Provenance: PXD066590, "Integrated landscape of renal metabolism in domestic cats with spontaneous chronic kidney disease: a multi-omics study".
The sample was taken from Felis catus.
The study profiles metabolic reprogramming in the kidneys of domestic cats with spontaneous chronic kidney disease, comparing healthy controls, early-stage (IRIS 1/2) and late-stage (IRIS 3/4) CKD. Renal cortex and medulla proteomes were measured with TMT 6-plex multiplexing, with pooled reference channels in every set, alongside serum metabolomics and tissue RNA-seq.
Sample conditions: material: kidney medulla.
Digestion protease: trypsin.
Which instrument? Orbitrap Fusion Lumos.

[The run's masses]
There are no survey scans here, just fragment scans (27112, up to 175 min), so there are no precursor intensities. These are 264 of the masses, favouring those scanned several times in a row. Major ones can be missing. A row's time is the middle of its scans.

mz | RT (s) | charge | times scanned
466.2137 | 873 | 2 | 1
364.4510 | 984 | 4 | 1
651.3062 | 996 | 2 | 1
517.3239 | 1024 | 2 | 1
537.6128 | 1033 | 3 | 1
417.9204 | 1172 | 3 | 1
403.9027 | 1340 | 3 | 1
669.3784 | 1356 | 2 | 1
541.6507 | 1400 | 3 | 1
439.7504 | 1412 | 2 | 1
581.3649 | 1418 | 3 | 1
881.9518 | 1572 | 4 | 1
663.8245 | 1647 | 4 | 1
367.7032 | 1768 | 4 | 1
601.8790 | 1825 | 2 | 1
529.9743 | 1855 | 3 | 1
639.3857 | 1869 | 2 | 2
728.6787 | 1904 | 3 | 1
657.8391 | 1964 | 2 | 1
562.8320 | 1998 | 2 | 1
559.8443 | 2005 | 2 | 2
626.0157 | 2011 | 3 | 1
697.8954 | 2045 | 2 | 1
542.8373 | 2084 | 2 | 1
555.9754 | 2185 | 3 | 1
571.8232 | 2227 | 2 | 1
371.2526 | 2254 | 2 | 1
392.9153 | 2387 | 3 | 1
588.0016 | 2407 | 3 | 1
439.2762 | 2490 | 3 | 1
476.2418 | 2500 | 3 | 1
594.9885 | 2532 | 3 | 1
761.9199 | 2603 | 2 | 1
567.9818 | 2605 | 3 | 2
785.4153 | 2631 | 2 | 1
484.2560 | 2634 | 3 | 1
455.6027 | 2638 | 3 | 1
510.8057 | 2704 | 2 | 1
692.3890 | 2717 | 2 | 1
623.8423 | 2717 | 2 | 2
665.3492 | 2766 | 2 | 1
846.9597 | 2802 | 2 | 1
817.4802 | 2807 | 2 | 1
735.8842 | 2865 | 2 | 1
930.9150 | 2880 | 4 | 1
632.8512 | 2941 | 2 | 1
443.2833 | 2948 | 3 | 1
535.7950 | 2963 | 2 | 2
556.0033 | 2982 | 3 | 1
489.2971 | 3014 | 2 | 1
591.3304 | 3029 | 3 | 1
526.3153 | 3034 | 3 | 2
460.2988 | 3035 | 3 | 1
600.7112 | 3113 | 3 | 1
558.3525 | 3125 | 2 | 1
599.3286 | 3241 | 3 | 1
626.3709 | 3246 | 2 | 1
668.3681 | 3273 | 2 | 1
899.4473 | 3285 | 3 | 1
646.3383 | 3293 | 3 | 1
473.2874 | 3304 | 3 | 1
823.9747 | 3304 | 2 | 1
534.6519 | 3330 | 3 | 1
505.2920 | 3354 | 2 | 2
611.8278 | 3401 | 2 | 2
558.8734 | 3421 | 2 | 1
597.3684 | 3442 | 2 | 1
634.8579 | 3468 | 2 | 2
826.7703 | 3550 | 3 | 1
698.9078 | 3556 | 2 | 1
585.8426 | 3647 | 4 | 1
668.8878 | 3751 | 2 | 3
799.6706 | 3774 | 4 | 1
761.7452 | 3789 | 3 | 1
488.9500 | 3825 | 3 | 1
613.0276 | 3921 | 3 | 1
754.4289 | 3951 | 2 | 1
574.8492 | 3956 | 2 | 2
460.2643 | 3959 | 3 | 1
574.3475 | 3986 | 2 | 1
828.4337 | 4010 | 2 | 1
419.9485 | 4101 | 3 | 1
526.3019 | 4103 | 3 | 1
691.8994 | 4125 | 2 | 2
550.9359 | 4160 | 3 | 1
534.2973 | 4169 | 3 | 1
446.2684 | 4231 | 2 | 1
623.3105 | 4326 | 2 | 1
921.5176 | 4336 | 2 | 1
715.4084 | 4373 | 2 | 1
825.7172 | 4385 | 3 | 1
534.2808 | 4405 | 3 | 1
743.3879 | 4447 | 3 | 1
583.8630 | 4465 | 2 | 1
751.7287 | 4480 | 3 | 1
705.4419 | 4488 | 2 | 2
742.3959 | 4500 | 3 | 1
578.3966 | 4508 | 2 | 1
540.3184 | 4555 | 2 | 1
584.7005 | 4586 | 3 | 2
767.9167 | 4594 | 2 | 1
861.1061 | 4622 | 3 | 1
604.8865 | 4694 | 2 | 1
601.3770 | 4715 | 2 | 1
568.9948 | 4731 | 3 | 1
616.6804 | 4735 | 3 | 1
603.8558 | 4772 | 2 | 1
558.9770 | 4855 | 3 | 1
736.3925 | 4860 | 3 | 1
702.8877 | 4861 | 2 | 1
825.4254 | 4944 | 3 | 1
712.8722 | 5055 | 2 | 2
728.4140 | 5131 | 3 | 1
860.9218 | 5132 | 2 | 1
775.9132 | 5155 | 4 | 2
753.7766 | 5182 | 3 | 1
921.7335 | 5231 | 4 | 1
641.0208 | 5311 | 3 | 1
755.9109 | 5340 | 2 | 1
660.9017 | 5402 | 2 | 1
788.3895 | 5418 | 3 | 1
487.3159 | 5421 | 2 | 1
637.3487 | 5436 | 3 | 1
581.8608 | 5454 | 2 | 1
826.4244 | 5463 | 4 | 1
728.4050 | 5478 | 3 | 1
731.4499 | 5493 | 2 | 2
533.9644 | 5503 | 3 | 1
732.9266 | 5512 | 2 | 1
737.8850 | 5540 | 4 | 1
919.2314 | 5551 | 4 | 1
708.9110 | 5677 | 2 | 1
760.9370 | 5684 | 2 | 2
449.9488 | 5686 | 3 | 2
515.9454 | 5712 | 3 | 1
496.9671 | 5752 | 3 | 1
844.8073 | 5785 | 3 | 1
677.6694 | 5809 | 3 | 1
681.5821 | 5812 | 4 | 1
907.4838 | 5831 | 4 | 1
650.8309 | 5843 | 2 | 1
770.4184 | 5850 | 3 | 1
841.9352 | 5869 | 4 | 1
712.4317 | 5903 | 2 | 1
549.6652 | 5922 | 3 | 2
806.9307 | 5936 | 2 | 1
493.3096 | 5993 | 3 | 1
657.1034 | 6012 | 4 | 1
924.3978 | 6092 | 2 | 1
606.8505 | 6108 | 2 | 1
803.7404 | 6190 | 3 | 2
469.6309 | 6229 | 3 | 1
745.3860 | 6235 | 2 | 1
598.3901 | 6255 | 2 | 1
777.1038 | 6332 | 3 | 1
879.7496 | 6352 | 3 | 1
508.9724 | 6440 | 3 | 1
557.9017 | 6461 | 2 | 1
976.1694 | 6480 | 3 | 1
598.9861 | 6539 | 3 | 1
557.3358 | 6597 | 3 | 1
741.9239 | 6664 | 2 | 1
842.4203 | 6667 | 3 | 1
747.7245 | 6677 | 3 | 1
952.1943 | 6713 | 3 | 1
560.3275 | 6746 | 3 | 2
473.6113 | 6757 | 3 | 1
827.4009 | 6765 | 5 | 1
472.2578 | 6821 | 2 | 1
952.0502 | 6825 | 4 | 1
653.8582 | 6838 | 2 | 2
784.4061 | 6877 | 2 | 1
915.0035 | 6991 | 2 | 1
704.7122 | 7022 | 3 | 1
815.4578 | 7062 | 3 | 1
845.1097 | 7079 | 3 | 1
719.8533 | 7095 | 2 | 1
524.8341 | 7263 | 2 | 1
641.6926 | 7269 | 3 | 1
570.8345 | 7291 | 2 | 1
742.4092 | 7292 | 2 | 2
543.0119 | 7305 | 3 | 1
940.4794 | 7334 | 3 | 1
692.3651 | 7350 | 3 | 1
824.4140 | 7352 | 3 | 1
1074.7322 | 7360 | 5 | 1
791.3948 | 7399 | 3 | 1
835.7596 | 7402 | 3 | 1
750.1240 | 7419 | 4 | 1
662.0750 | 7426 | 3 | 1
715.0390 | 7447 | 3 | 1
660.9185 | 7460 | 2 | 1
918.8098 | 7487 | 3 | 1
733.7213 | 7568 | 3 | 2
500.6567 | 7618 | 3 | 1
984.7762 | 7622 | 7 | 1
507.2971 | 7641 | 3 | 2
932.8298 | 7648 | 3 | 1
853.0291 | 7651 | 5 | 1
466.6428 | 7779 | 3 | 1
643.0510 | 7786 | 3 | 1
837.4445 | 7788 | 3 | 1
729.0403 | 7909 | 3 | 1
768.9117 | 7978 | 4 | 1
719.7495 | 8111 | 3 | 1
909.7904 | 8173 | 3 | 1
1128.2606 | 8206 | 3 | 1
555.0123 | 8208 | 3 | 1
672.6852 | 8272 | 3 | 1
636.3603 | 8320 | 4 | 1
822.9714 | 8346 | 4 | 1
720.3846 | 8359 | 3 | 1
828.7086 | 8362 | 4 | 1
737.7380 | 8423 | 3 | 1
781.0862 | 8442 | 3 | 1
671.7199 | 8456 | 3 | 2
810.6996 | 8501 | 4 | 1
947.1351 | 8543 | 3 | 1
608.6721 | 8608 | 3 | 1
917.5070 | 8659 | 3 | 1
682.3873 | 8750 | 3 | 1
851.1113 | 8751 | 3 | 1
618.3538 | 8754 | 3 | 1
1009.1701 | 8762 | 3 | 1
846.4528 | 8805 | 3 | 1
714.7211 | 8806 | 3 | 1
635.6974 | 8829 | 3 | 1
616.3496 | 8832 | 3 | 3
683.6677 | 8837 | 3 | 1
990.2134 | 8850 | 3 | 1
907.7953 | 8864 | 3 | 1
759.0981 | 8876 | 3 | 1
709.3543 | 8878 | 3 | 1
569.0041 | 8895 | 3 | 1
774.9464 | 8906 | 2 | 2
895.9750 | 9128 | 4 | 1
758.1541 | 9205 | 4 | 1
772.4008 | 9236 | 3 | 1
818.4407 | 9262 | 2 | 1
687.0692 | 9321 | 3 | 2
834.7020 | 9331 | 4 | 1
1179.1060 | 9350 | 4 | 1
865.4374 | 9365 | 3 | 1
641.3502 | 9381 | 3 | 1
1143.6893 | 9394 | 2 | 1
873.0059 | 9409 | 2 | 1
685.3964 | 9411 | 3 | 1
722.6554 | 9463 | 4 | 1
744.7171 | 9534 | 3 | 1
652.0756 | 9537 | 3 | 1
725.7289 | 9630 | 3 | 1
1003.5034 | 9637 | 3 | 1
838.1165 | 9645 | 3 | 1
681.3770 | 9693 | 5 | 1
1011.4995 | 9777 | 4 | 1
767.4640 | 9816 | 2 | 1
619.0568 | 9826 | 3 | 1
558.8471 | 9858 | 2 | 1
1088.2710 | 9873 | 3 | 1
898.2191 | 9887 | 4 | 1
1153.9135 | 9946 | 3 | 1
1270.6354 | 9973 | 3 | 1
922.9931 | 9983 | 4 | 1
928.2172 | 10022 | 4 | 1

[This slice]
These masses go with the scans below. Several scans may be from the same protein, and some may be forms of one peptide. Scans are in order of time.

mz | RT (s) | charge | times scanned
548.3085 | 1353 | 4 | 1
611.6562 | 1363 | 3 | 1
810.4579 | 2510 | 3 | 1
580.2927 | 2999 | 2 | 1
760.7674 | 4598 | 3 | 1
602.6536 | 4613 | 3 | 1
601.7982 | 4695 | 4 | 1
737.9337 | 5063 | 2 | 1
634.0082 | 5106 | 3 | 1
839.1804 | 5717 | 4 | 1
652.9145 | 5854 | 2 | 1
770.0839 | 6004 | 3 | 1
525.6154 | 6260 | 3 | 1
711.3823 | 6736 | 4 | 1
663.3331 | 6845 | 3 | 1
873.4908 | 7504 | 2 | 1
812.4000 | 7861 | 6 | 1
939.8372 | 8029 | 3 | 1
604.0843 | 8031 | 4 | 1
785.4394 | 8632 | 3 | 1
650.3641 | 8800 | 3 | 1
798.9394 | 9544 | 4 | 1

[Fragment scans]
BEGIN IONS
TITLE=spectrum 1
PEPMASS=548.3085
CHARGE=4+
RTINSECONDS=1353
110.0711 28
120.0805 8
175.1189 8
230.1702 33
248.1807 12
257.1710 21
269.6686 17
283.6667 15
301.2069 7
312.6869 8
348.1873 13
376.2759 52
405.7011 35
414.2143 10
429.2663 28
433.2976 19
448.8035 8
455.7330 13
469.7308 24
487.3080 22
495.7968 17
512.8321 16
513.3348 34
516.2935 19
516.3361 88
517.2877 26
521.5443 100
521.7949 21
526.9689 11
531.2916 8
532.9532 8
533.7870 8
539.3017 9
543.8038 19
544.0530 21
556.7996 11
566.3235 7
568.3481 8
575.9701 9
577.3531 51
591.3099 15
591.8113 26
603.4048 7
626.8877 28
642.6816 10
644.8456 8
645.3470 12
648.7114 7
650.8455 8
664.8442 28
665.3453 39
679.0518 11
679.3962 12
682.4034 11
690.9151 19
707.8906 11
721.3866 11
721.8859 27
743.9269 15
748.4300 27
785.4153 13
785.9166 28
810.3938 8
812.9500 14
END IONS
Fragment ions: [(376.2759, "y1"), (448.8035, "y3^2"), (512.8321, "y4^2"), (577.3531, "y5^2"), (626.8877, "y6^2"), (690.9151, "y7^2"), (748.4300, "y8^2"), (812.9500, "y9^2"), (301.2069, "b1"), (429.2663, "b2"), (566.3235, "b3"), (283.6667, "b3^2"), (348.1873, "b4^2"), (810.3938, "b5"), (405.7011, "b5^2"), (469.7308, "b6^2"), (568.3481, "y5-H2O^2"), (682.4034, "y7-NH3^2"), (543.8038, "precursor-H2O^4"), (544.0530, "precursor-NH3^4"), (110.0711, "Imm-H"), (230.1702, "whole tag")]
Likeliest peptide: (tmt)-AQHEDQVEQYK(tmt)K(tmt), probability 99%
Protein: Lamin A/C (LMNA, A0ABI7X8J7)

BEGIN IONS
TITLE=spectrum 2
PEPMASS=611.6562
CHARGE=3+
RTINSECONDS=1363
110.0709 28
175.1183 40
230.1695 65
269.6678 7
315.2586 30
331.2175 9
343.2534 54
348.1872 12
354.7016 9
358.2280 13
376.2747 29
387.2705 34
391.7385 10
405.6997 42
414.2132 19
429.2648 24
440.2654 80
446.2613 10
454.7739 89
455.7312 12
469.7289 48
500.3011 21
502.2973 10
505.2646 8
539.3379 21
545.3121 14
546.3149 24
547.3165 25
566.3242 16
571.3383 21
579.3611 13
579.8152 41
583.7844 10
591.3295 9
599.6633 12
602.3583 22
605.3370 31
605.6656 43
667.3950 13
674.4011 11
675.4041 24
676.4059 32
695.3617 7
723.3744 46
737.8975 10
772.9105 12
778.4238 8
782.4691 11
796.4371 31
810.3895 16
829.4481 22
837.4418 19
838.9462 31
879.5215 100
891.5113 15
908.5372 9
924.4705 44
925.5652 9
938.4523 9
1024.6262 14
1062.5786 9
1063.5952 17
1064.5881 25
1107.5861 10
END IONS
Compared with scan 1, this peptide measures about 357.26 Da lighter. The peaks in common include that scan's b2, b3, b4^2, b5, b5^2, b6^2 and y1.
Fragment ions: [(376.2747, "y1"), (539.3379, "y2"), (667.3950, "y3"), (796.4371, "y4"), (429.2648, "b2"), (566.3242, "b3"), (695.3617, "b4"), (348.1872, "b4^2"), (810.3895, "b5"), (405.6997, "b5^2"), (938.4523, "b6"), (469.7289, "b6^2"), (583.7844, "b8^2"), (778.4238, "y4-H2O"), (110.0709, "Imm-H"), (230.1695, "whole tag")]
Likeliest peptide: (tmt)-AQHEDQVEQYK(tmt), probability 98%
Protein: Lamin A/C (LMNA, A0ABI7X8J7)

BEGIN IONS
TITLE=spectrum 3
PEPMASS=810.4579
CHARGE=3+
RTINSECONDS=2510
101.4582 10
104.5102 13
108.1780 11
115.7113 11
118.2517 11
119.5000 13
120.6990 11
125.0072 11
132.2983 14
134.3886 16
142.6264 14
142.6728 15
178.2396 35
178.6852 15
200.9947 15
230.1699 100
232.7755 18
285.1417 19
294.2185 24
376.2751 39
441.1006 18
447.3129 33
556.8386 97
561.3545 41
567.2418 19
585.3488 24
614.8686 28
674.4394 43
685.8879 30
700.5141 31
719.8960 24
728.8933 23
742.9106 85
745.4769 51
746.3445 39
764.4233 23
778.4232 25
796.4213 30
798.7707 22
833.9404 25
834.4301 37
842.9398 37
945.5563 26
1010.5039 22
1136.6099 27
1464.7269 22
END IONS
Fragment ions: [(376.2751, "y1"), (447.3129, "y2"), (561.3545, "y3"), (674.4394, "y4"), (745.4769, "y5"), (945.5563, "y7"), (294.2185, "b1^2"), (700.5141, "b2"), (556.8386, "b6^2"), (585.3488, "b7^2"), (685.8879, "b9^2"), (742.9106, "b10^2"), (778.4232, "b11^2"), (842.9398, "b12^2"), (833.9404, "b12-H2O^2"), (834.4301, "b12-NH3^2"), (230.1699, "whole tag")]
Likeliest peptide: (tmt)-K(tmt)LPAEN(deam)GSNNAEALNAK(tmt), probability 95%
Protein: Myosin light chain kinase, smooth muscle (MYLK, A0ABI7XTJ0)

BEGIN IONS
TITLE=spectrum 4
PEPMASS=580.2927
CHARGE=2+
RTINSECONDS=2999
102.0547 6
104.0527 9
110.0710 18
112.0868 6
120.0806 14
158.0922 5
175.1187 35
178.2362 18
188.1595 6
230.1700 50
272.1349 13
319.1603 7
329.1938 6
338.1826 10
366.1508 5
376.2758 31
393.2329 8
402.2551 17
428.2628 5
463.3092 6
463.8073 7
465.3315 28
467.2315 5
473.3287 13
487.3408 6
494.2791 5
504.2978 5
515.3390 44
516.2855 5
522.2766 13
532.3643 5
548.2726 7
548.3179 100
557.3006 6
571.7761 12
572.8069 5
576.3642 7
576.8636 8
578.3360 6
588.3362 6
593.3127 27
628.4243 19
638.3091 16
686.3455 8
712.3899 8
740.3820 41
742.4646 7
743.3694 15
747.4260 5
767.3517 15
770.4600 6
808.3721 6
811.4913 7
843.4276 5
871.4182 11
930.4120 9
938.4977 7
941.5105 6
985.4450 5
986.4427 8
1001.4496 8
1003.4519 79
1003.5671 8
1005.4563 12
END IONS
Fragment ions: [(175.1187, "y1"), (638.3091, "y5"), (767.3517, "y6"), (393.2329, "b1"), (522.2766, "b2"), (593.3127, "b3"), (740.3820, "b4"), (871.4182, "b5"), (158.0922, "y1-NH3"), (272.1349, "y2-NH3"), (494.2791, "a2"), (712.3899, "a4"), (843.4276, "a5"), (571.7761, "precursor-NH3^2"), (102.0547, "Imm-E"), (104.0527, "Imm-M"), (112.0868, "Imm-R-NH3"), (120.0806, "Imm-F"), (230.1700, "whole tag")]
Likeliest peptide: (tmt)-YEAFMNR, probability 99%
Protein: Pyridine nucleotide-disulfide oxidoreductase domain-containing protein 2 (PYROXD2, A0ABI7YAR8)

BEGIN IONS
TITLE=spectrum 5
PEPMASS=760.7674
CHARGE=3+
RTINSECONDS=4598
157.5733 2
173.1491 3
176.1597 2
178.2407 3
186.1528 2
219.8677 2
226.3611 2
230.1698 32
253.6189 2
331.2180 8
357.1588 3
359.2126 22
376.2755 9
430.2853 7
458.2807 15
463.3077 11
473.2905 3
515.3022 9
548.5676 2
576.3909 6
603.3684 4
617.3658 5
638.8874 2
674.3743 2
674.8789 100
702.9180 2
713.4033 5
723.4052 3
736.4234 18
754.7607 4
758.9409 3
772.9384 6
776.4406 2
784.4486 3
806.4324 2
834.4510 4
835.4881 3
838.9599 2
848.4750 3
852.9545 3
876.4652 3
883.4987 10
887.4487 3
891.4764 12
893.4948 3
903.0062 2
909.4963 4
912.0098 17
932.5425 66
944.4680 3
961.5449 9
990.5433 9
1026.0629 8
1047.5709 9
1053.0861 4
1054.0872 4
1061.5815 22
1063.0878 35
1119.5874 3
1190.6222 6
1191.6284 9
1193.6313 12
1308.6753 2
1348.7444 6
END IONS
Fragment ions: nothing assigned
Likeliest peptide: not identified

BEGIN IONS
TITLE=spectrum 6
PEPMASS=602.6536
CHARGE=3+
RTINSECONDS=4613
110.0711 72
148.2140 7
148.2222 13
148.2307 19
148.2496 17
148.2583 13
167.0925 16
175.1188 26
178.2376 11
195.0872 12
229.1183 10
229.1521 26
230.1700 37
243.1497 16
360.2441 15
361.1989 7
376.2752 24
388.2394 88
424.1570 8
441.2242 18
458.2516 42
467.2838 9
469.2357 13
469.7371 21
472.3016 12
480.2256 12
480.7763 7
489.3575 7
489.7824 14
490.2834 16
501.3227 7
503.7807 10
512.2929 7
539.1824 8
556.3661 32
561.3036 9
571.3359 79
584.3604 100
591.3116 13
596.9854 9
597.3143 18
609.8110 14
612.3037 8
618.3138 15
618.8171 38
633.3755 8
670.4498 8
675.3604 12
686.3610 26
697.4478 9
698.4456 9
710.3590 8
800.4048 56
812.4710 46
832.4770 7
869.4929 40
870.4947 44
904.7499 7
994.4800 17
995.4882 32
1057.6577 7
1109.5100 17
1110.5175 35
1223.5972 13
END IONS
Fragment ions: [(175.1188, "y1"), (361.1989, "y2"), (458.2516, "y3"), (571.3359, "y4"), (686.3610, "y5"), (800.4048, "y6"), (469.2357, "y7^2"), (994.4800, "y8"), (1109.5100, "y9"), (388.2394, "b2"), (584.3604, "b4"), (697.4478, "b5"), (812.4710, "b6"), (869.4929, "b7"), (503.7807, "b8^2"), (618.3138, "b10^2"), (441.2242, "y3-NH3"), (467.2838, "b3-H2O"), (360.2441, "a2"), (556.3661, "a4"), (167.0925, "int. GH-CO"), (195.0872, "int. GH"), (229.1183, "int. ID"), (424.1570, "int. DGHN"), (110.0711, "Imm-H"), (230.1700, "whole tag"), (870.4947, "b7 isotope")]
Likeliest peptide: (tmt)-GTPVIDGHNDLPWR, probability 99%
Protein: Dipeptidase (DPEP1, A0ABI7VQ74)

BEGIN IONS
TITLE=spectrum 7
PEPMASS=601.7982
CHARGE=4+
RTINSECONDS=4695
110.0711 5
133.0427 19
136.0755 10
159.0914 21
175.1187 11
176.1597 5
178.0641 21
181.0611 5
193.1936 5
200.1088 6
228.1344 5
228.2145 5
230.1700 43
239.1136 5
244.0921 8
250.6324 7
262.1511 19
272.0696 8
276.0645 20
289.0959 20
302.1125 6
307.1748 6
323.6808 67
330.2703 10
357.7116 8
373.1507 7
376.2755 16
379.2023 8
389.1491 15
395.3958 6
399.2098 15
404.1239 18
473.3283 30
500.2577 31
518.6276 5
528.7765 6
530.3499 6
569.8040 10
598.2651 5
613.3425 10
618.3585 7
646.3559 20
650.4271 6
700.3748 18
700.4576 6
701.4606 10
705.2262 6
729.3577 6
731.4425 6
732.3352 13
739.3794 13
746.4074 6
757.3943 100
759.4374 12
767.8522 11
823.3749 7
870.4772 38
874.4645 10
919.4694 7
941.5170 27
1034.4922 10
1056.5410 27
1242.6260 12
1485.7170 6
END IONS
Fragment ions: [(175.1187, "y1"), (262.1511, "y2"), (399.2098, "y3"), (200.1088, "y3^2"), (500.2577, "y4"), (250.6324, "y4^2"), (613.3425, "y5"), (307.1748, "y5^2"), (700.3748, "y6"), (757.3943, "y7"), (379.2023, "y7^2"), (870.4772, "y8"), (941.5170, "y9"), (1056.5410, "y10"), (528.7765, "y10^2"), (1242.6260, "y11"), (1485.7170, "y13"), (823.3749, "y14^2"), (289.0959, "b2"), (646.3559, "b3"), (323.6808, "b3^2"), (759.4374, "b4"), (919.4694, "b5"), (1034.4922, "b6"), (732.3352, "b9^2"), (767.8522, "b10^2"), (739.3794, "y7-H2O"), (272.0696, "b2-NH3"), (133.0427, "a1"), (618.3585, "a3"), (731.4425, "a4"), (239.1136, "int. TH"), (244.0921, "int. DQ"), (276.0645, "int. C(cam)D"), (302.1125, "int. WD"), (373.1507, "int. WDA"), (389.1491, "int. IC(cam)D"), (404.1239, "int. C(cam)DQ"), (746.4074, "int. K(tmt)IC(cam)D"), (110.0711, "Imm-H"), (159.0914, "Imm-W"), (230.1700, "whole tag")]
Likeliest peptide: C(cam)QK(tmt)IC(cam)DQWDALGSLTHSR, probability 99%
Protein: Actinin alpha 4 (ACTN4, A0ABI8AA22)

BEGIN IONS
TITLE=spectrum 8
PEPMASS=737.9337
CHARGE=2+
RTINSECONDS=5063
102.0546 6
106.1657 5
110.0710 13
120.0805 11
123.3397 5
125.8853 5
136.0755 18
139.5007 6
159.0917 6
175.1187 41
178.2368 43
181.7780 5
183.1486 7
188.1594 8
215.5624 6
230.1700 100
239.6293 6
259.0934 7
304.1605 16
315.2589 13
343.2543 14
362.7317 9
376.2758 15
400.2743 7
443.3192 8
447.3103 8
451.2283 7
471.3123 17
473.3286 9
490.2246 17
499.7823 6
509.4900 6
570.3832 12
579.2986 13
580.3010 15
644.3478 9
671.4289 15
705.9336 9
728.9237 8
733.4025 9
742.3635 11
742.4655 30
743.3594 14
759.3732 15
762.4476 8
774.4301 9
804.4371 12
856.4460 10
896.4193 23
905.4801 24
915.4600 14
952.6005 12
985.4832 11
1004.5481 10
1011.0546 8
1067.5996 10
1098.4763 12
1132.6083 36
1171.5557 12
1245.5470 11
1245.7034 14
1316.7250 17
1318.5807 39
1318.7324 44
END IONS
Fragment ions: [(175.1187, "y1"), (733.4025, "y6"), (804.4371, "y7"), (905.4801, "y8"), (1004.5481, "y9"), (1132.6083, "y11"), (343.2543, "b1"), (400.2743, "b2"), (471.3123, "b3"), (570.3832, "b4"), (671.4289, "b5"), (742.4655, "b6"), (952.6005, "b8"), (315.2589, "a1"), (443.3192, "a3"), (728.9237, "precursor-H2O^2"), (136.0755, "Imm-Y"), (230.1700, "whole tag")]
Likeliest peptide: (tmt)-IGAVTAPIYNAR, probability 99%
Protein: VWFA domain-containing protein (VWA8, A0ABI7Y807)

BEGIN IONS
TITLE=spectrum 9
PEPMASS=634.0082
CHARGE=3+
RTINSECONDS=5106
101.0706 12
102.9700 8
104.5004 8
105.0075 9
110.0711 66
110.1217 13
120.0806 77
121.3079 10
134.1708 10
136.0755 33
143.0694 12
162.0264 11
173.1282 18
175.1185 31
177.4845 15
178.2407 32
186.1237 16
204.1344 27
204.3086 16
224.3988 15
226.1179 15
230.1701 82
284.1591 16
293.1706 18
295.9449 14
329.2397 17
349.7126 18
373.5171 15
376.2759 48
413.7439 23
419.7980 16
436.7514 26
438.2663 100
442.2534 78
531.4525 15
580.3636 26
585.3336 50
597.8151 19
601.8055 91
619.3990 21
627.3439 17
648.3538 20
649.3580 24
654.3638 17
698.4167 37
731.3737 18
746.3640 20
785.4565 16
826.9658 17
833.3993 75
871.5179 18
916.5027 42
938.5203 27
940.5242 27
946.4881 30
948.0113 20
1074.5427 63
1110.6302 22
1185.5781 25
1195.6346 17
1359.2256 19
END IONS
Fragment ions: [(175.1185, "y1"), (746.3640, "y6"), (833.3993, "y7"), (946.4881, "y8"), (1074.5427, "y10"), (601.8055, "y11^2"), (438.2663, "b2"), (585.3336, "b3"), (293.1706, "b3^2"), (698.4167, "b4"), (349.7126, "b4^2"), (413.7439, "b5^2"), (442.2534, "b6^2"), (1185.5781, "y11-NH3"), (101.0706, "Imm-Q"), (110.0711, "Imm-H"), (120.0806, "Imm-F"), (230.1701, "whole tag")]
Likeliest peptide: (tmt)-AHFLQGALSEEELAR, probability 99%
Protein: Stabilin 1 (STAB1, A0ABI8A9R0)

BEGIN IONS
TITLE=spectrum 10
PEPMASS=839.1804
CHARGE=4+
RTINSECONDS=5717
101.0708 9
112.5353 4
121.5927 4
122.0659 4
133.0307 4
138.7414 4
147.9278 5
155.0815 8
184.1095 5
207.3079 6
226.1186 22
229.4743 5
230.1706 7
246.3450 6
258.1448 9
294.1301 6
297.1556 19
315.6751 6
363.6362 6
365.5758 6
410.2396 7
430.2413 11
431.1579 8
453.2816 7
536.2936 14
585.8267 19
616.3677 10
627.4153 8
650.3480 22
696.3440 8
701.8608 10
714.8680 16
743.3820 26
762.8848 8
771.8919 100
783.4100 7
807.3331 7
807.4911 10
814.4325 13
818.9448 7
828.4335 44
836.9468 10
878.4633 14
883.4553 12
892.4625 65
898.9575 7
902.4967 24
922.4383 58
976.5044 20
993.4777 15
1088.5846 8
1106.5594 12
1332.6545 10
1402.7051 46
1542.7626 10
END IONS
Fragment ions: [(430.2413, "y4"), (696.3440, "y6"), (922.4383, "y8"), (993.4777, "y9"), (1106.5594, "y10"), (1402.7051, "y14"), (701.8608, "y14^2"), (627.4153, "b3"), (536.2936, "b6^2"), (585.8267, "b7^2"), (650.3480, "b8^2"), (714.8680, "b9^2"), (743.3820, "b10^2"), (1542.7626, "b11"), (771.8919, "b11^2"), (828.4335, "b12^2"), (892.4625, "b13^2"), (976.5044, "b15^2"), (762.8848, "b11-H2O^2"), (883.4553, "b13-H2O^2"), (155.0815, "int. PG"), (226.1186, "int. QP"), (297.1556, "int. QPA"), (410.2396, "int. LQPA"), (101.0708, "Imm-Q"), (230.1706, "whole tag")]
Likeliest peptide: (tmt)-RLQWEEVEEGGLQPAPGAALAPEHESPAR, probability 99%
Protein: EF-hand domain family member D1 (A0ABI7YDQ4)

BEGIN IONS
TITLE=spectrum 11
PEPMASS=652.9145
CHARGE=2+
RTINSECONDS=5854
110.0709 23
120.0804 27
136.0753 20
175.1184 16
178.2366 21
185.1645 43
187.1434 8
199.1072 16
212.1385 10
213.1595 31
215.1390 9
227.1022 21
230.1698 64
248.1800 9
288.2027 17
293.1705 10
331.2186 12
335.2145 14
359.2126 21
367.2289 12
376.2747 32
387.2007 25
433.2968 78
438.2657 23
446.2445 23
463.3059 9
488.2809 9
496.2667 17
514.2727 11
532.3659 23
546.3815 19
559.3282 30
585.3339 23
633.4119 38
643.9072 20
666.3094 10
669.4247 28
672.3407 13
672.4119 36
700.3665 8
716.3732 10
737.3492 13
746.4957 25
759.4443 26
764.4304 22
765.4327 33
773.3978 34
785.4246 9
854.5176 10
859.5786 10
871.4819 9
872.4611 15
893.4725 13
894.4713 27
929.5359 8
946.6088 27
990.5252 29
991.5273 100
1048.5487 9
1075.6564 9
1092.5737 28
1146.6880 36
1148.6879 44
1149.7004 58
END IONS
Fragment ions: [(376.2747, "y1"), (433.2968, "y2"), (546.3815, "y3"), (633.4119, "y4"), (746.4957, "y5"), (859.5786, "y6"), (946.6088, "y7"), (359.2126, "b1"), (446.2445, "b2"), (559.3282, "b3"), (672.4119, "b4"), (759.4443, "b5"), (854.5176, "b6-H2O"), (331.2186, "a1"), (643.9072, "precursor-H2O^2"), (230.1698, "whole tag")]
Likeliest peptide: (tmt)-ESLLSIGK(tmt), probability 99%
Protein: Protein FAM136A (FAM136A, A0ABI7X973)

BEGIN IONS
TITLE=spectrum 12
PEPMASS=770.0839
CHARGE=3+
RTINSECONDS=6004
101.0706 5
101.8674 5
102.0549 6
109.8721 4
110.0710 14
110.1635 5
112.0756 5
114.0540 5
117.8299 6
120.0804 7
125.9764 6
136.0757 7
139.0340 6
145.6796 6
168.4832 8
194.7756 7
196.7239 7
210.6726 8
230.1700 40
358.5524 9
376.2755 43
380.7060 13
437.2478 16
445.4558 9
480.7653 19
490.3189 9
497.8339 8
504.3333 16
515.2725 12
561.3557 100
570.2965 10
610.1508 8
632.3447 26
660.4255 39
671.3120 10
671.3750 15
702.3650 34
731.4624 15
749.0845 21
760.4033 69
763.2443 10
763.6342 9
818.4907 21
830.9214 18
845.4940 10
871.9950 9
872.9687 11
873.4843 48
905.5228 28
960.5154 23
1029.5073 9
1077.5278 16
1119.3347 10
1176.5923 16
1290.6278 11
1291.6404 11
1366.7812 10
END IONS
Fragment ions: [(376.2755, "y1"), (504.3333, "y2"), (561.3557, "y3"), (660.4255, "y4"), (731.4624, "y5"), (818.4907, "y6"), (905.5228, "y7"), (632.3447, "b4"), (760.4033, "b5"), (873.4843, "b6"), (960.5154, "b7"), (1176.5923, "b9"), (1290.6278, "b10"), (845.4940, "a6"), (101.0706, "Imm-Q"), (102.0549, "Imm-E"), (230.1700, "whole tag"), (1291.6404, "b10 isotope")]
Likeliest peptide: (tmt)-ISSDQLSSENLSSAVGQK(tmt), probability 99%
Protein: VWFA domain-containing protein (VWA8, A0ABI7Y807)

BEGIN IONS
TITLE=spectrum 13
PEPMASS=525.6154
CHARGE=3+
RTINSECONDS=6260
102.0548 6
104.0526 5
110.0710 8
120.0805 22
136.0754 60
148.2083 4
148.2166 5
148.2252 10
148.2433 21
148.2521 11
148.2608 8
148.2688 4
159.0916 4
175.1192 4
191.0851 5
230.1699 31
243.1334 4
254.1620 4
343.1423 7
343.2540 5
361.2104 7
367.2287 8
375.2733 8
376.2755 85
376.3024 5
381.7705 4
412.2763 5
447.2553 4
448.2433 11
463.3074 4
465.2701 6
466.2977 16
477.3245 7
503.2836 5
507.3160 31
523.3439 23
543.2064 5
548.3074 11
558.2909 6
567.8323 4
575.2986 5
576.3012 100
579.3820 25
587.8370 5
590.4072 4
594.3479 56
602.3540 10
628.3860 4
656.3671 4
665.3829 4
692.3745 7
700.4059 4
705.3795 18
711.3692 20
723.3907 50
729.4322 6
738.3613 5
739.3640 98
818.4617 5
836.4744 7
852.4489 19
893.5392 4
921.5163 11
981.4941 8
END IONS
Fragment ions: [(376.2755, "y1"), (507.3160, "y2"), (254.1620, "y2^2"), (594.3479, "y3"), (723.3907, "y4"), (836.4744, "y5"), (361.2104, "b1"), (448.2433, "b2"), (576.3012, "b3"), (739.3640, "b4"), (852.4489, "b5"), (981.4941, "b6"), (705.3795, "y4-H2O"), (818.4617, "y5-H2O"), (558.2909, "b3-H2O"), (548.3074, "a3"), (711.3692, "a4"), (243.1334, "int. LE"), (102.0548, "Imm-E"), (104.0526, "Imm-M"), (136.0754, "Imm-Y"), (230.1699, "whole tag")]
Likeliest peptide: (tmt)-MSQYLESMK(tmt), probability 99%
Protein: NADH-cytochrome b5 reductase (CYB5R3, A0A1W7GKK0)

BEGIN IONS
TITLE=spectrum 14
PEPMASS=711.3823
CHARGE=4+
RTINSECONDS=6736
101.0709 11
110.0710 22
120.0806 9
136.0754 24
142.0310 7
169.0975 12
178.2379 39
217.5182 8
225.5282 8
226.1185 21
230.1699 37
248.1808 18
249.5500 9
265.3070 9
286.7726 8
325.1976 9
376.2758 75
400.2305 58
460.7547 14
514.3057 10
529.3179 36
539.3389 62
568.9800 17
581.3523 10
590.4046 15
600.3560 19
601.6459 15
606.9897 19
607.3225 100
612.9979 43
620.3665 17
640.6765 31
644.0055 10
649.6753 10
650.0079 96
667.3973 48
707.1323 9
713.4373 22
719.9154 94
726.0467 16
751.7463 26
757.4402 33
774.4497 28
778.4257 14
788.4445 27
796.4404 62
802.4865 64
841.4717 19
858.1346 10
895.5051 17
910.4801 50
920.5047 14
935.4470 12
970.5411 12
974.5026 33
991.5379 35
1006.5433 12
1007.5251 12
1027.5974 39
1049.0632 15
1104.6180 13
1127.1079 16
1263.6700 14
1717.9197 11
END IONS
Against scan 2, the neutral mass is about 1009.55 Da heavier. The peaks in common include that scan's y1, y2, y3 and y4. Shifted by that mass, divided by the ion's charge: scan 2's b5^2 to 910.4801 (b14^2 here), b6^2 to 974.5026 (b15^2 here).
Fragment ions: [(376.2758, "y1"), (539.3389, "y2"), (667.3973, "y3"), (796.4404, "y4"), (895.5051, "y5"), (529.3179, "b3"), (600.3560, "b4"), (713.4373, "b5"), (970.5411, "b7"), (620.3665, "b9^2"), (719.9154, "b11^2"), (788.4445, "b12^2"), (568.9800, "b13^3"), (910.4801, "b14^2"), (607.3225, "b14^3"), (974.5026, "b15^2"), (650.0079, "b15^3"), (726.0467, "b17^3"), (778.4257, "y4-H2O"), (1006.5433, "y6-NH3"), (707.1323, "precursor-NH3^4"), (101.0709, "Imm-Q"), (110.0710, "Imm-H"), (136.0754, "Imm-Y"), (230.1699, "whole tag")]
Likeliest peptide: (tmt)-LADALQELRAQHEDQVEQYK(tmt), probability 99%
Protein: Lamin A/C (LMNA, A0ABI7X8J7)

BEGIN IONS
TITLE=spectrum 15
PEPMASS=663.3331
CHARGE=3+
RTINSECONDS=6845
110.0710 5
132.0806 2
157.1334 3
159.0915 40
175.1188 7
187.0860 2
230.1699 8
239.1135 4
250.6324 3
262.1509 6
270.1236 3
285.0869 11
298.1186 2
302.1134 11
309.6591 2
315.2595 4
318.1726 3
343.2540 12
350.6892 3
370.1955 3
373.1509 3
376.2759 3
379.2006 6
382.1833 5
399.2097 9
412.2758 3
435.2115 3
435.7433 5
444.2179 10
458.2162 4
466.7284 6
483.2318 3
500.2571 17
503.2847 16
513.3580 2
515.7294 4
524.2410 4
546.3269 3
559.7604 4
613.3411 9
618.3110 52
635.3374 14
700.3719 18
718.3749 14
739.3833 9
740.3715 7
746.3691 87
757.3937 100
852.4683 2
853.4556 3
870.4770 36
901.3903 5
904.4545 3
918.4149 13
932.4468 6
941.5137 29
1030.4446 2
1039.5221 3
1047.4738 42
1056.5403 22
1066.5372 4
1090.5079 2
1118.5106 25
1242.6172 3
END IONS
Against scan 7, this peptide measures about 416.19 Da lighter. Shared peaks include that scan's y5, y6, y7, y7^2, y8, y9, y10 and y11. Moved by the same mass: scan 7's b4 to 343.2540 (b1 here), b5 to 503.2847 (b2 here), b6 to 618.3110 (b3 here).
Fragment ions: [(175.1188, "y1"), (262.1509, "y2"), (399.2097, "y3"), (500.2571, "y4"), (250.6324, "y4^2"), (613.3411, "y5"), (700.3719, "y6"), (350.6892, "y6^2"), (757.3937, "y7"), (379.2006, "y7^2"), (870.4770, "y8"), (435.7433, "y8^2"), (941.5137, "y9"), (1056.5403, "y10"), (1242.6172, "y11"), (343.2540, "b1"), (503.2847, "b2"), (618.3110, "b3"), (746.3691, "b4"), (932.4468, "b5"), (1047.4738, "b6"), (1118.5106, "b7"), (382.1833, "y3-NH3"), (483.2318, "y4-NH3"), (739.3833, "y7-H2O"), (740.3715, "y7-NH3"), (370.1955, "y7-H2O^2"), (852.4683, "y8-H2O"), (853.4556, "y8-NH3"), (1039.5221, "y10-NH3"), (1030.4446, "b6-NH3"), (315.2595, "a1"), (718.3749, "a4"), (904.4545, "a5"), (239.1135, "int. TH"), (302.1134, "int. WD"), (373.1509, "int. WDA"), (110.0710, "Imm-H"), (159.0915, "Imm-W"), (230.1699, "whole tag")]
Likeliest peptide: (tmt)-IC(cam)DQWDALGSLTHSR, probability 99%
Protein: Actinin alpha 4 (ACTN4, A0ABI8AA22)

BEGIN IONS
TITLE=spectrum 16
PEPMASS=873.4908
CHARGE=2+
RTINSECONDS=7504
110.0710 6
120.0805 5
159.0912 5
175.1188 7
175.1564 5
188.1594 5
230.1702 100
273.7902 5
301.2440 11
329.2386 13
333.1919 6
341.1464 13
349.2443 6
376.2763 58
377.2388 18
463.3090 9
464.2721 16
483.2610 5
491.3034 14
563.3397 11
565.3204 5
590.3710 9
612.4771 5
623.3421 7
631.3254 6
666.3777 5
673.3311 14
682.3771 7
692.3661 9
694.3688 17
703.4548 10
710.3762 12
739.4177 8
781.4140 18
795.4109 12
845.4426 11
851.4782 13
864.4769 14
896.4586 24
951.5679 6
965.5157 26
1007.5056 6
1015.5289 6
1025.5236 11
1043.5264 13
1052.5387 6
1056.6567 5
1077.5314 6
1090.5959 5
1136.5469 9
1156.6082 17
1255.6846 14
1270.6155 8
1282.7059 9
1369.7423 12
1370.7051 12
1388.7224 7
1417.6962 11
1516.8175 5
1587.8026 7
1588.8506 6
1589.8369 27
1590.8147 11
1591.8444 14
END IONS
Fragment ions: [(376.2763, "y1"), (491.3034, "y2"), (590.3710, "y3"), (703.4548, "y4"), (951.5679, "y6"), (1282.7059, "y9"), (1369.7423, "y10"), (377.2388, "b1"), (464.2721, "b2"), (565.3204, "b3"), (694.3688, "b4"), (795.4109, "b5"), (896.4586, "b6"), (1043.5264, "b7"), (1156.6082, "b8"), (1255.6846, "b9"), (1370.7051, "b10"), (1025.5236, "b7-H2O"), (349.2443, "a1"), (1015.5289, "a7"), (864.4769, "precursor-H2O^2"), (120.0805, "Imm-F"), (230.1702, "whole tag")]
Likeliest peptide: (tmt)-FSTETTFLVDK(tmt), probability 99%
Protein: Coatomer subunit delta (ARCN1, A0ABI8ACA0)

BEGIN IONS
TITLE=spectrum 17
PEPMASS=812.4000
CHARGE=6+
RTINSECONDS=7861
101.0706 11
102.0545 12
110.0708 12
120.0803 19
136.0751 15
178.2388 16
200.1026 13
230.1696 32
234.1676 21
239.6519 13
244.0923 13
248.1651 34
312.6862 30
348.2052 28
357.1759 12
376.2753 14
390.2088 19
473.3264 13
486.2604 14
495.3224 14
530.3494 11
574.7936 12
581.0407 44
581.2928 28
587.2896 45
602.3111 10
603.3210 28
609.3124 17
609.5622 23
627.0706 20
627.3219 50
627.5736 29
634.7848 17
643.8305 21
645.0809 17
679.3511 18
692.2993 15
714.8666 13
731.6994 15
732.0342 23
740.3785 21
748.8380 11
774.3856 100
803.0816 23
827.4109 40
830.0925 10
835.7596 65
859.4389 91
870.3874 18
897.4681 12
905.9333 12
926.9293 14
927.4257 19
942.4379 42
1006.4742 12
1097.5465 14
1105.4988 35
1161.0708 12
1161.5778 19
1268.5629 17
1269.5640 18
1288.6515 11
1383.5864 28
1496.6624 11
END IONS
Fragment ions: [(390.2088, "y3"), (603.3210, "y5"), (740.3785, "y6"), (827.4109, "y7"), (942.4379, "y8"), (1105.4988, "y9"), (1268.5629, "y10"), (634.7848, "y10^2"), (1383.5864, "y11"), (692.2993, "y11^2"), (1496.6624, "y12"), (748.8380, "y12^2"), (870.3874, "y14^2"), (926.9293, "y15^2"), (495.3224, "b2"), (248.1651, "b2^2"), (312.6862, "b3^2"), (348.2052, "b4^2"), (486.2604, "b6^2"), (587.2896, "b8^2"), (643.8305, "b9^2"), (679.3511, "b10^2"), (714.8666, "b11^2"), (731.6994, "b17^3"), (1161.0708, "b18^2"), (774.3856, "b18^3"), (835.7596, "b20^3"), (1288.6515, "b21^2"), (859.4389, "b21^3"), (239.6519, "b2-NH3^2"), (200.1026, "int. AQ"), (244.0923, "int. QD"), (357.1759, "int. VEQ"), (101.0706, "Imm-Q"), (102.0545, "Imm-E"), (110.0708, "Imm-H"), (120.0803, "Imm-F"), (136.0751, "Imm-Y"), (230.1696, "whole tag"), (732.0342, "b17^3 isotope"), (927.4257, "y15^2 isotope"), (1161.5778, "b18^2 isotope"), (1269.5640, "y10 isotope")]
Likeliest peptide: K(tmt)HEAFESDLAAHQDRVEQIAAIAQELNELDYYDSHNVNTR, probability 75% or (tmt)-KHEAFESDLAAHQDRVEQIAAIAQELNELDYYDSHNVNTR, probability 25%
Protein: Actinin alpha 4 (ACTN4, A0ABI8AA22)

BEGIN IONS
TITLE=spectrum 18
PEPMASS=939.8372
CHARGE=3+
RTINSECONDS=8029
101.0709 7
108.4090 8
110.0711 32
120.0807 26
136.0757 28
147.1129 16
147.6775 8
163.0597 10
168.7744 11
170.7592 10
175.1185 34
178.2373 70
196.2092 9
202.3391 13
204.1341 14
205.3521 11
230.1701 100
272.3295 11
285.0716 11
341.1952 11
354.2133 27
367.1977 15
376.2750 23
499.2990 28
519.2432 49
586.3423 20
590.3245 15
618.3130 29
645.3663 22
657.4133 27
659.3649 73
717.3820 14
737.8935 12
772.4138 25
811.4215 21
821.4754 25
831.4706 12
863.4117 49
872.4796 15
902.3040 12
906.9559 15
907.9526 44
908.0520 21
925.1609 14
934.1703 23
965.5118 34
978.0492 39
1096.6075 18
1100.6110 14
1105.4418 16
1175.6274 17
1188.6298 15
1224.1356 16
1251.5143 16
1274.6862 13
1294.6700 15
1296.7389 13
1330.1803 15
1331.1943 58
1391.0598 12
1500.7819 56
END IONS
Fragment ions: [(175.1185, "y1"), (499.2990, "y5"), (1175.6274, "y10"), (1274.6862, "y11"), (1500.7819, "y13"), (978.0492, "y15^2"), (1100.6110, "y18^2"), (519.2432, "b2"), (618.3130, "b3"), (863.4117, "b6"), (659.3649, "b8^2"), (772.4138, "b10^2"), (872.4796, "b12^2"), (965.5118, "b13^2"), (1188.6298, "b17^2"), (1224.1356, "b18^2"), (354.2133, "y3-NH3"), (590.3245, "a3"), (934.1703, "precursor-NH3^3"), (120.0807, "Imm-F"), (230.1701, "whole tag")]
Likeliest peptide: (tmt)-C(cam)EVSGTPK(tmt)PEVTWFLEGAPVR, probability 99%
Protein: Myosin light chain kinase, smooth muscle (MYLK, A0ABI7XTJ0)

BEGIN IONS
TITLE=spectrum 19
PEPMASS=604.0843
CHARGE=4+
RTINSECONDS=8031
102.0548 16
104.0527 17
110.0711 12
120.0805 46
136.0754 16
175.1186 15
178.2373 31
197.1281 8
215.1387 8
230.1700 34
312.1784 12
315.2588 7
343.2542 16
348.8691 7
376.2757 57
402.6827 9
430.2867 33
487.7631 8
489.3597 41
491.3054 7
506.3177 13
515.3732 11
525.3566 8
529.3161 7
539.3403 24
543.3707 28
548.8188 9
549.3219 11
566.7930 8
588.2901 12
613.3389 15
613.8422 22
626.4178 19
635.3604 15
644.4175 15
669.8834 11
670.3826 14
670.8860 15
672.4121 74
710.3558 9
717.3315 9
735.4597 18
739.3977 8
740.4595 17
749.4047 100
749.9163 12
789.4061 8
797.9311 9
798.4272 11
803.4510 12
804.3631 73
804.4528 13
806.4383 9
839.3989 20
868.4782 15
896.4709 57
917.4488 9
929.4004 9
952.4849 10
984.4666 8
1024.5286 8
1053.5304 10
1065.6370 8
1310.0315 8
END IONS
Fragment ions: [(376.2757, "y1"), (489.3597, "y2"), (626.4178, "y3"), (740.4595, "y4"), (491.3054, "y6^2"), (548.8188, "y7^2"), (613.3389, "y8^2"), (669.8834, "y9^2"), (343.2542, "b1"), (430.2867, "b2"), (543.3707, "b3"), (672.4121, "b4"), (803.4510, "b5"), (525.3566, "b3-H2O"), (315.2588, "a1"), (515.3732, "a3"), (644.4175, "a4"), (102.0548, "Imm-E"), (104.0527, "Imm-M"), (110.0711, "Imm-H"), (230.1700, "whole tag"), (549.3219, "y7^2 isotope"), (613.8422, "y8^2 isotope"), (670.3826, "y9^2 isotope"), (670.8860, "y9^2 2nd isotope"), (804.4528, "b5 isotope")]
Likeliest peptide: (tmt)-ISIEMNGTLEDQLNHLK(tmt), probability 99%
Protein: Actinin alpha 4 (ACTN4, A0ABI8AA22)
Probable second peptide in the scan: (tmt)-LYENFISEFEHR/3 at m/z 604.98, with y1 175.1186, y2 312.1784, b2 506.3177, y4 588.2901, b3 635.3604, y5 717.3315, b4 749.4047, y6 804.3631, b5 896.4709, y7 917.4488

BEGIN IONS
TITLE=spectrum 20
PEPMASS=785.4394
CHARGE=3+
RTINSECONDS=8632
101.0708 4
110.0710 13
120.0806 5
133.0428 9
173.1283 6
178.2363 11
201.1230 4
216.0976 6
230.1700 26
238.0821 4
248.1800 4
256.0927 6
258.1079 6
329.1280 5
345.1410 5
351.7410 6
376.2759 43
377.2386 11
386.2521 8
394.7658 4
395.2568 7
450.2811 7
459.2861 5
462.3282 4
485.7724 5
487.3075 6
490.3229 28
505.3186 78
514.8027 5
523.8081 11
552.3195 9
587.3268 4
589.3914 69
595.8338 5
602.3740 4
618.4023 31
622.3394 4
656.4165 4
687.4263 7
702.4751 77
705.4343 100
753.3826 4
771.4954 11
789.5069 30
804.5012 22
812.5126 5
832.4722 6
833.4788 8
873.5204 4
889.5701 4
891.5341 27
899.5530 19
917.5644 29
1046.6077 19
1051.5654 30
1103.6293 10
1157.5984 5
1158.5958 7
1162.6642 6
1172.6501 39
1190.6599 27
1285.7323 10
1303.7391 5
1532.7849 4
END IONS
Fragment ions: [(376.2759, "y1"), (505.3186, "y2"), (618.4023, "y3"), (705.4343, "y4"), (804.5012, "y5"), (891.5341, "y6"), (1051.5654, "y7"), (377.2386, "b1"), (490.3229, "b2"), (589.3914, "b3"), (702.4751, "b4"), (789.5069, "b5"), (917.5644, "b6"), (1046.6077, "b7"), (1103.6293, "b8"), (1190.6599, "b9"), (1303.7391, "b10"), (487.3075, "y2-H2O"), (687.4263, "y4-H2O"), (873.5204, "y6-H2O"), (771.4954, "b5-H2O"), (899.5530, "b6-H2O"), (1172.6501, "b9-H2O"), (1285.7323, "b10-H2O"), (1532.7849, "b12-H2O"), (462.3282, "a2"), (889.5701, "a6"), (1162.6642, "a9"), (173.1283, "int. LS-CO"), (201.1230, "int. LS"), (216.0976, "int. SQ"), (258.1079, "int. QE"), (345.1410, "int. SQE"), (101.0708, "Imm-Q"), (120.0806, "Imm-F"), (133.0428, "Imm-C(cam)"), (230.1700, "whole tag")]
Likeliest peptide: (tmt)-FIVLSQEGSLC(cam)SVSIEK(tmt), probability 99%
Protein: Myosin light chain kinase, smooth muscle (MYLK, A0ABI7XTJ0)

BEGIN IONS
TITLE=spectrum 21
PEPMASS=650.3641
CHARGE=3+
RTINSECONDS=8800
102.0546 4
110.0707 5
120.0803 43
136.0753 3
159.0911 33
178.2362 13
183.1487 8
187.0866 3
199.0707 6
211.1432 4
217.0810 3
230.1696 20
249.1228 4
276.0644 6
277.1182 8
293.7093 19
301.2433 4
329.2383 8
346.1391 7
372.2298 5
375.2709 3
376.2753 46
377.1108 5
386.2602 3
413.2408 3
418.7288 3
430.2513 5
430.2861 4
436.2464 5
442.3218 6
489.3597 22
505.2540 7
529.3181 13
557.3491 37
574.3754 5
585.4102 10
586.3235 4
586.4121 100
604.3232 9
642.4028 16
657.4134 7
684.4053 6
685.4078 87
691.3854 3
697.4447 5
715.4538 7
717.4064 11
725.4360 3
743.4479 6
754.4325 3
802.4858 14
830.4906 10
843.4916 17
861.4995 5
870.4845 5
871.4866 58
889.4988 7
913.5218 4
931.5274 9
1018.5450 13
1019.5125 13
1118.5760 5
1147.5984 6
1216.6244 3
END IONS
Fragment ions: [(376.2753, "y1"), (489.3597, "y2"), (586.4121, "y3"), (293.7093, "y3^2"), (715.4538, "y4"), (802.4858, "y5"), (931.5274, "y6"), (329.2383, "b1"), (442.3218, "b2"), (557.3491, "b3"), (685.4078, "b4"), (871.4866, "b5"), (1147.5984, "b7"), (697.4447, "y4-H2O"), (913.5218, "y6-H2O"), (1216.6244, "b8-H2O"), (301.2433, "a1"), (657.4134, "a4"), (843.4916, "a5"), (183.1487, "int. PL-CO"), (199.0707, "int. ES-H2O"), (211.1432, "int. PL"), (217.0810, "int. ES"), (249.1228, "int. FE-CO"), (277.1182, "int. FE"), (102.0546, "Imm-E"), (120.0803, "Imm-F"), (159.0911, "Imm-W"), (230.1696, "whole tag")]
Likeliest peptide: (tmt)-VLDQWFESEPLK(tmt), probability 99%
Protein: Pyridine nucleotide-disulfide oxidoreductase domain-containing protein 2 (PYROXD2, A0ABI7YAR8)

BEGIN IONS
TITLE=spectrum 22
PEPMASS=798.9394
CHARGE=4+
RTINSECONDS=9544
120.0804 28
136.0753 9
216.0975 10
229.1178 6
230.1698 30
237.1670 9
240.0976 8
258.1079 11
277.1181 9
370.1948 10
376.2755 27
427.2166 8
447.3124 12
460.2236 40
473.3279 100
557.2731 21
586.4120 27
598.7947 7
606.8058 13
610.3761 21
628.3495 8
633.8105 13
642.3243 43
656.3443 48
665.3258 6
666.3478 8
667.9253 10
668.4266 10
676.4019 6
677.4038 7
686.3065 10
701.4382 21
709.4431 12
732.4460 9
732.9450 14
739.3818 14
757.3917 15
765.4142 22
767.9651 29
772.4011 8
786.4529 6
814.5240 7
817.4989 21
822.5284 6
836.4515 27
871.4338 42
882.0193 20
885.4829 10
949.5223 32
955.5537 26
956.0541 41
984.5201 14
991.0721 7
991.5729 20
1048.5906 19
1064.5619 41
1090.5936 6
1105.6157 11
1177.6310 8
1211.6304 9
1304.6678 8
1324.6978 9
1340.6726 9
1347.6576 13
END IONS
Fragment ions: [(376.2755, "y1"), (473.3279, "y2"), (237.1670, "y2^2"), (586.4120, "y3"), (701.4382, "y4"), (814.5240, "y5"), (667.9253, "y7^2"), (732.4460, "y8^2"), (767.9651, "y9^2"), (817.4989, "y10^2"), (882.0193, "y11^2"), (955.5537, "y12^2"), (991.0721, "y13^2"), (460.2236, "b2"), (557.2731, "b3"), (656.3443, "b4"), (757.3917, "b5"), (871.4338, "b6"), (984.5201, "b7"), (739.3818, "b5-H2O"), (628.3495, "a4"), (216.0975, "int. TN"), (229.1178, "int. EV"), (277.1181, "int. FE"), (120.0804, "Imm-F"), (136.0753, "Imm-Y"), (230.1698, "whole tag"), (668.4266, "y7^2 isotope"), (732.9450, "y8^2 isotope"), (956.0541, "y12^2 isotope")]
Likeliest peptide: (tmt)-DDPVTNLNNAFEVAEK(tmt)YLDIPK(tmt), probability 99%
Protein: Actinin alpha 4 (ACTN4, A0ABI8AA22)
Probable second peptide in the scan: (tmt)-FWITNGPDADILLVYAK(tmt)/3 at m/z 798.79, with y2 447.3124, y3 610.3761, b3 676.4019, y4 709.4431, y5 822.5284

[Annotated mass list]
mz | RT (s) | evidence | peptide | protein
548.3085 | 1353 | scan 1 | (tmt)-AQHEDQVEQYK(tmt)K(tmt) | LMNA
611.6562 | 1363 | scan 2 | (tmt)-AQHEDQVEQYK(tmt) | LMNA
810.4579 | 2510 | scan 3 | (tmt)-K(tmt)LPAEN(deam)GSNNAEALNAK(tmt) | MYLK
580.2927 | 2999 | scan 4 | (tmt)-YEAFMNR | PYROXD2
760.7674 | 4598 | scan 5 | unlabelled | -
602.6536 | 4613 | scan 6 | (tmt)-GTPVIDGHNDLPWR | DPEP1
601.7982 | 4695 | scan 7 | C(cam)QK(tmt)IC(cam)DQWDALGSLTHSR | ACTN4
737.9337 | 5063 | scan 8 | (tmt)-IGAVTAPIYNAR | VWA8
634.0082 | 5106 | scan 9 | (tmt)-AHFLQGALSEEELAR | STAB1
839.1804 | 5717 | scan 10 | (tmt)-RLQWEEVEEGGLQPAPGAALAPEHESPAR | EF-hand domain family member D1 (A0ABI7YDQ4)
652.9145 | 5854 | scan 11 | (tmt)-ESLLSIGK(tmt) | FAM136A
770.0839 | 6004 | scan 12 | (tmt)-ISSDQLSSENLSSAVGQK(tmt) | VWA8
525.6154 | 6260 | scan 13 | (tmt)-MSQYLESMK(tmt) | CYB5R3
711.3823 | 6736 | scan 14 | (tmt)-LADALQELRAQHEDQVEQYK(tmt) | LMNA
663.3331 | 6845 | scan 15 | (tmt)-IC(cam)DQWDALGSLTHSR | ACTN4
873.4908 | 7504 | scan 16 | (tmt)-FSTETTFLVDK(tmt) | ARCN1
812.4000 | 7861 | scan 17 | K(tmt)HEAFESDLAAHQDRVEQIAAIAQELNELDYYDSHNVNTR (site uncertain) | ACTN4
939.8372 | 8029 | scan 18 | (tmt)-C(cam)EVSGTPK(tmt)PEVTWFLEGAPVR | MYLK
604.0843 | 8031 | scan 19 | (tmt)-ISIEMNGTLEDQLNHLK(tmt) | ACTN4
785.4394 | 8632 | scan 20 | (tmt)-FIVLSQEGSLC(cam)SVSIEK(tmt) | MYLK
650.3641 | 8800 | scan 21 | (tmt)-VLDQWFESEPLK(tmt) | PYROXD2
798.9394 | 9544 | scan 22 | (tmt)-DDPVTNLNNAFEVAEK(tmt)YLDIPK(tmt) | ACTN4

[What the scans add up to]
- Scans 1, 2 and 14: 3 peptides of Lamin A/C (LMNA, A0ABI7X8J7). These scans cover residues 241-261 of its 634 residues.
- Scans 3, 18 and 20: 3 peptides of Myosin light chain kinase, smooth muscle (MYLK, A0ABI7XTJ0). These scans cover residues 446-466, 1001-1017 and 1274-1290 of its 2047 residues.
- Scans 4 and 21: 2 peptides of Pyridine nucleotide-disulfide oxidoreductase domain-containing protein 2 (PYROXD2, A0ABI7YAR8). These scans cover residues 162-168 and 230-241 of its 581 residues.
- Scans 7, 15, 17, 19 and 22: 5 peptides of Actinin alpha 4 (ACTN4, A0ABI8AA22). These scans cover residues 331-352, 568-625 and 788-804 of its 1078 residues.
- Scans 8 and 12: 2 peptides of VWFA domain-containing protein (VWA8, A0ABI7Y807). These scans cover residues 733-744 and 1335-1352 of its 1906 residues.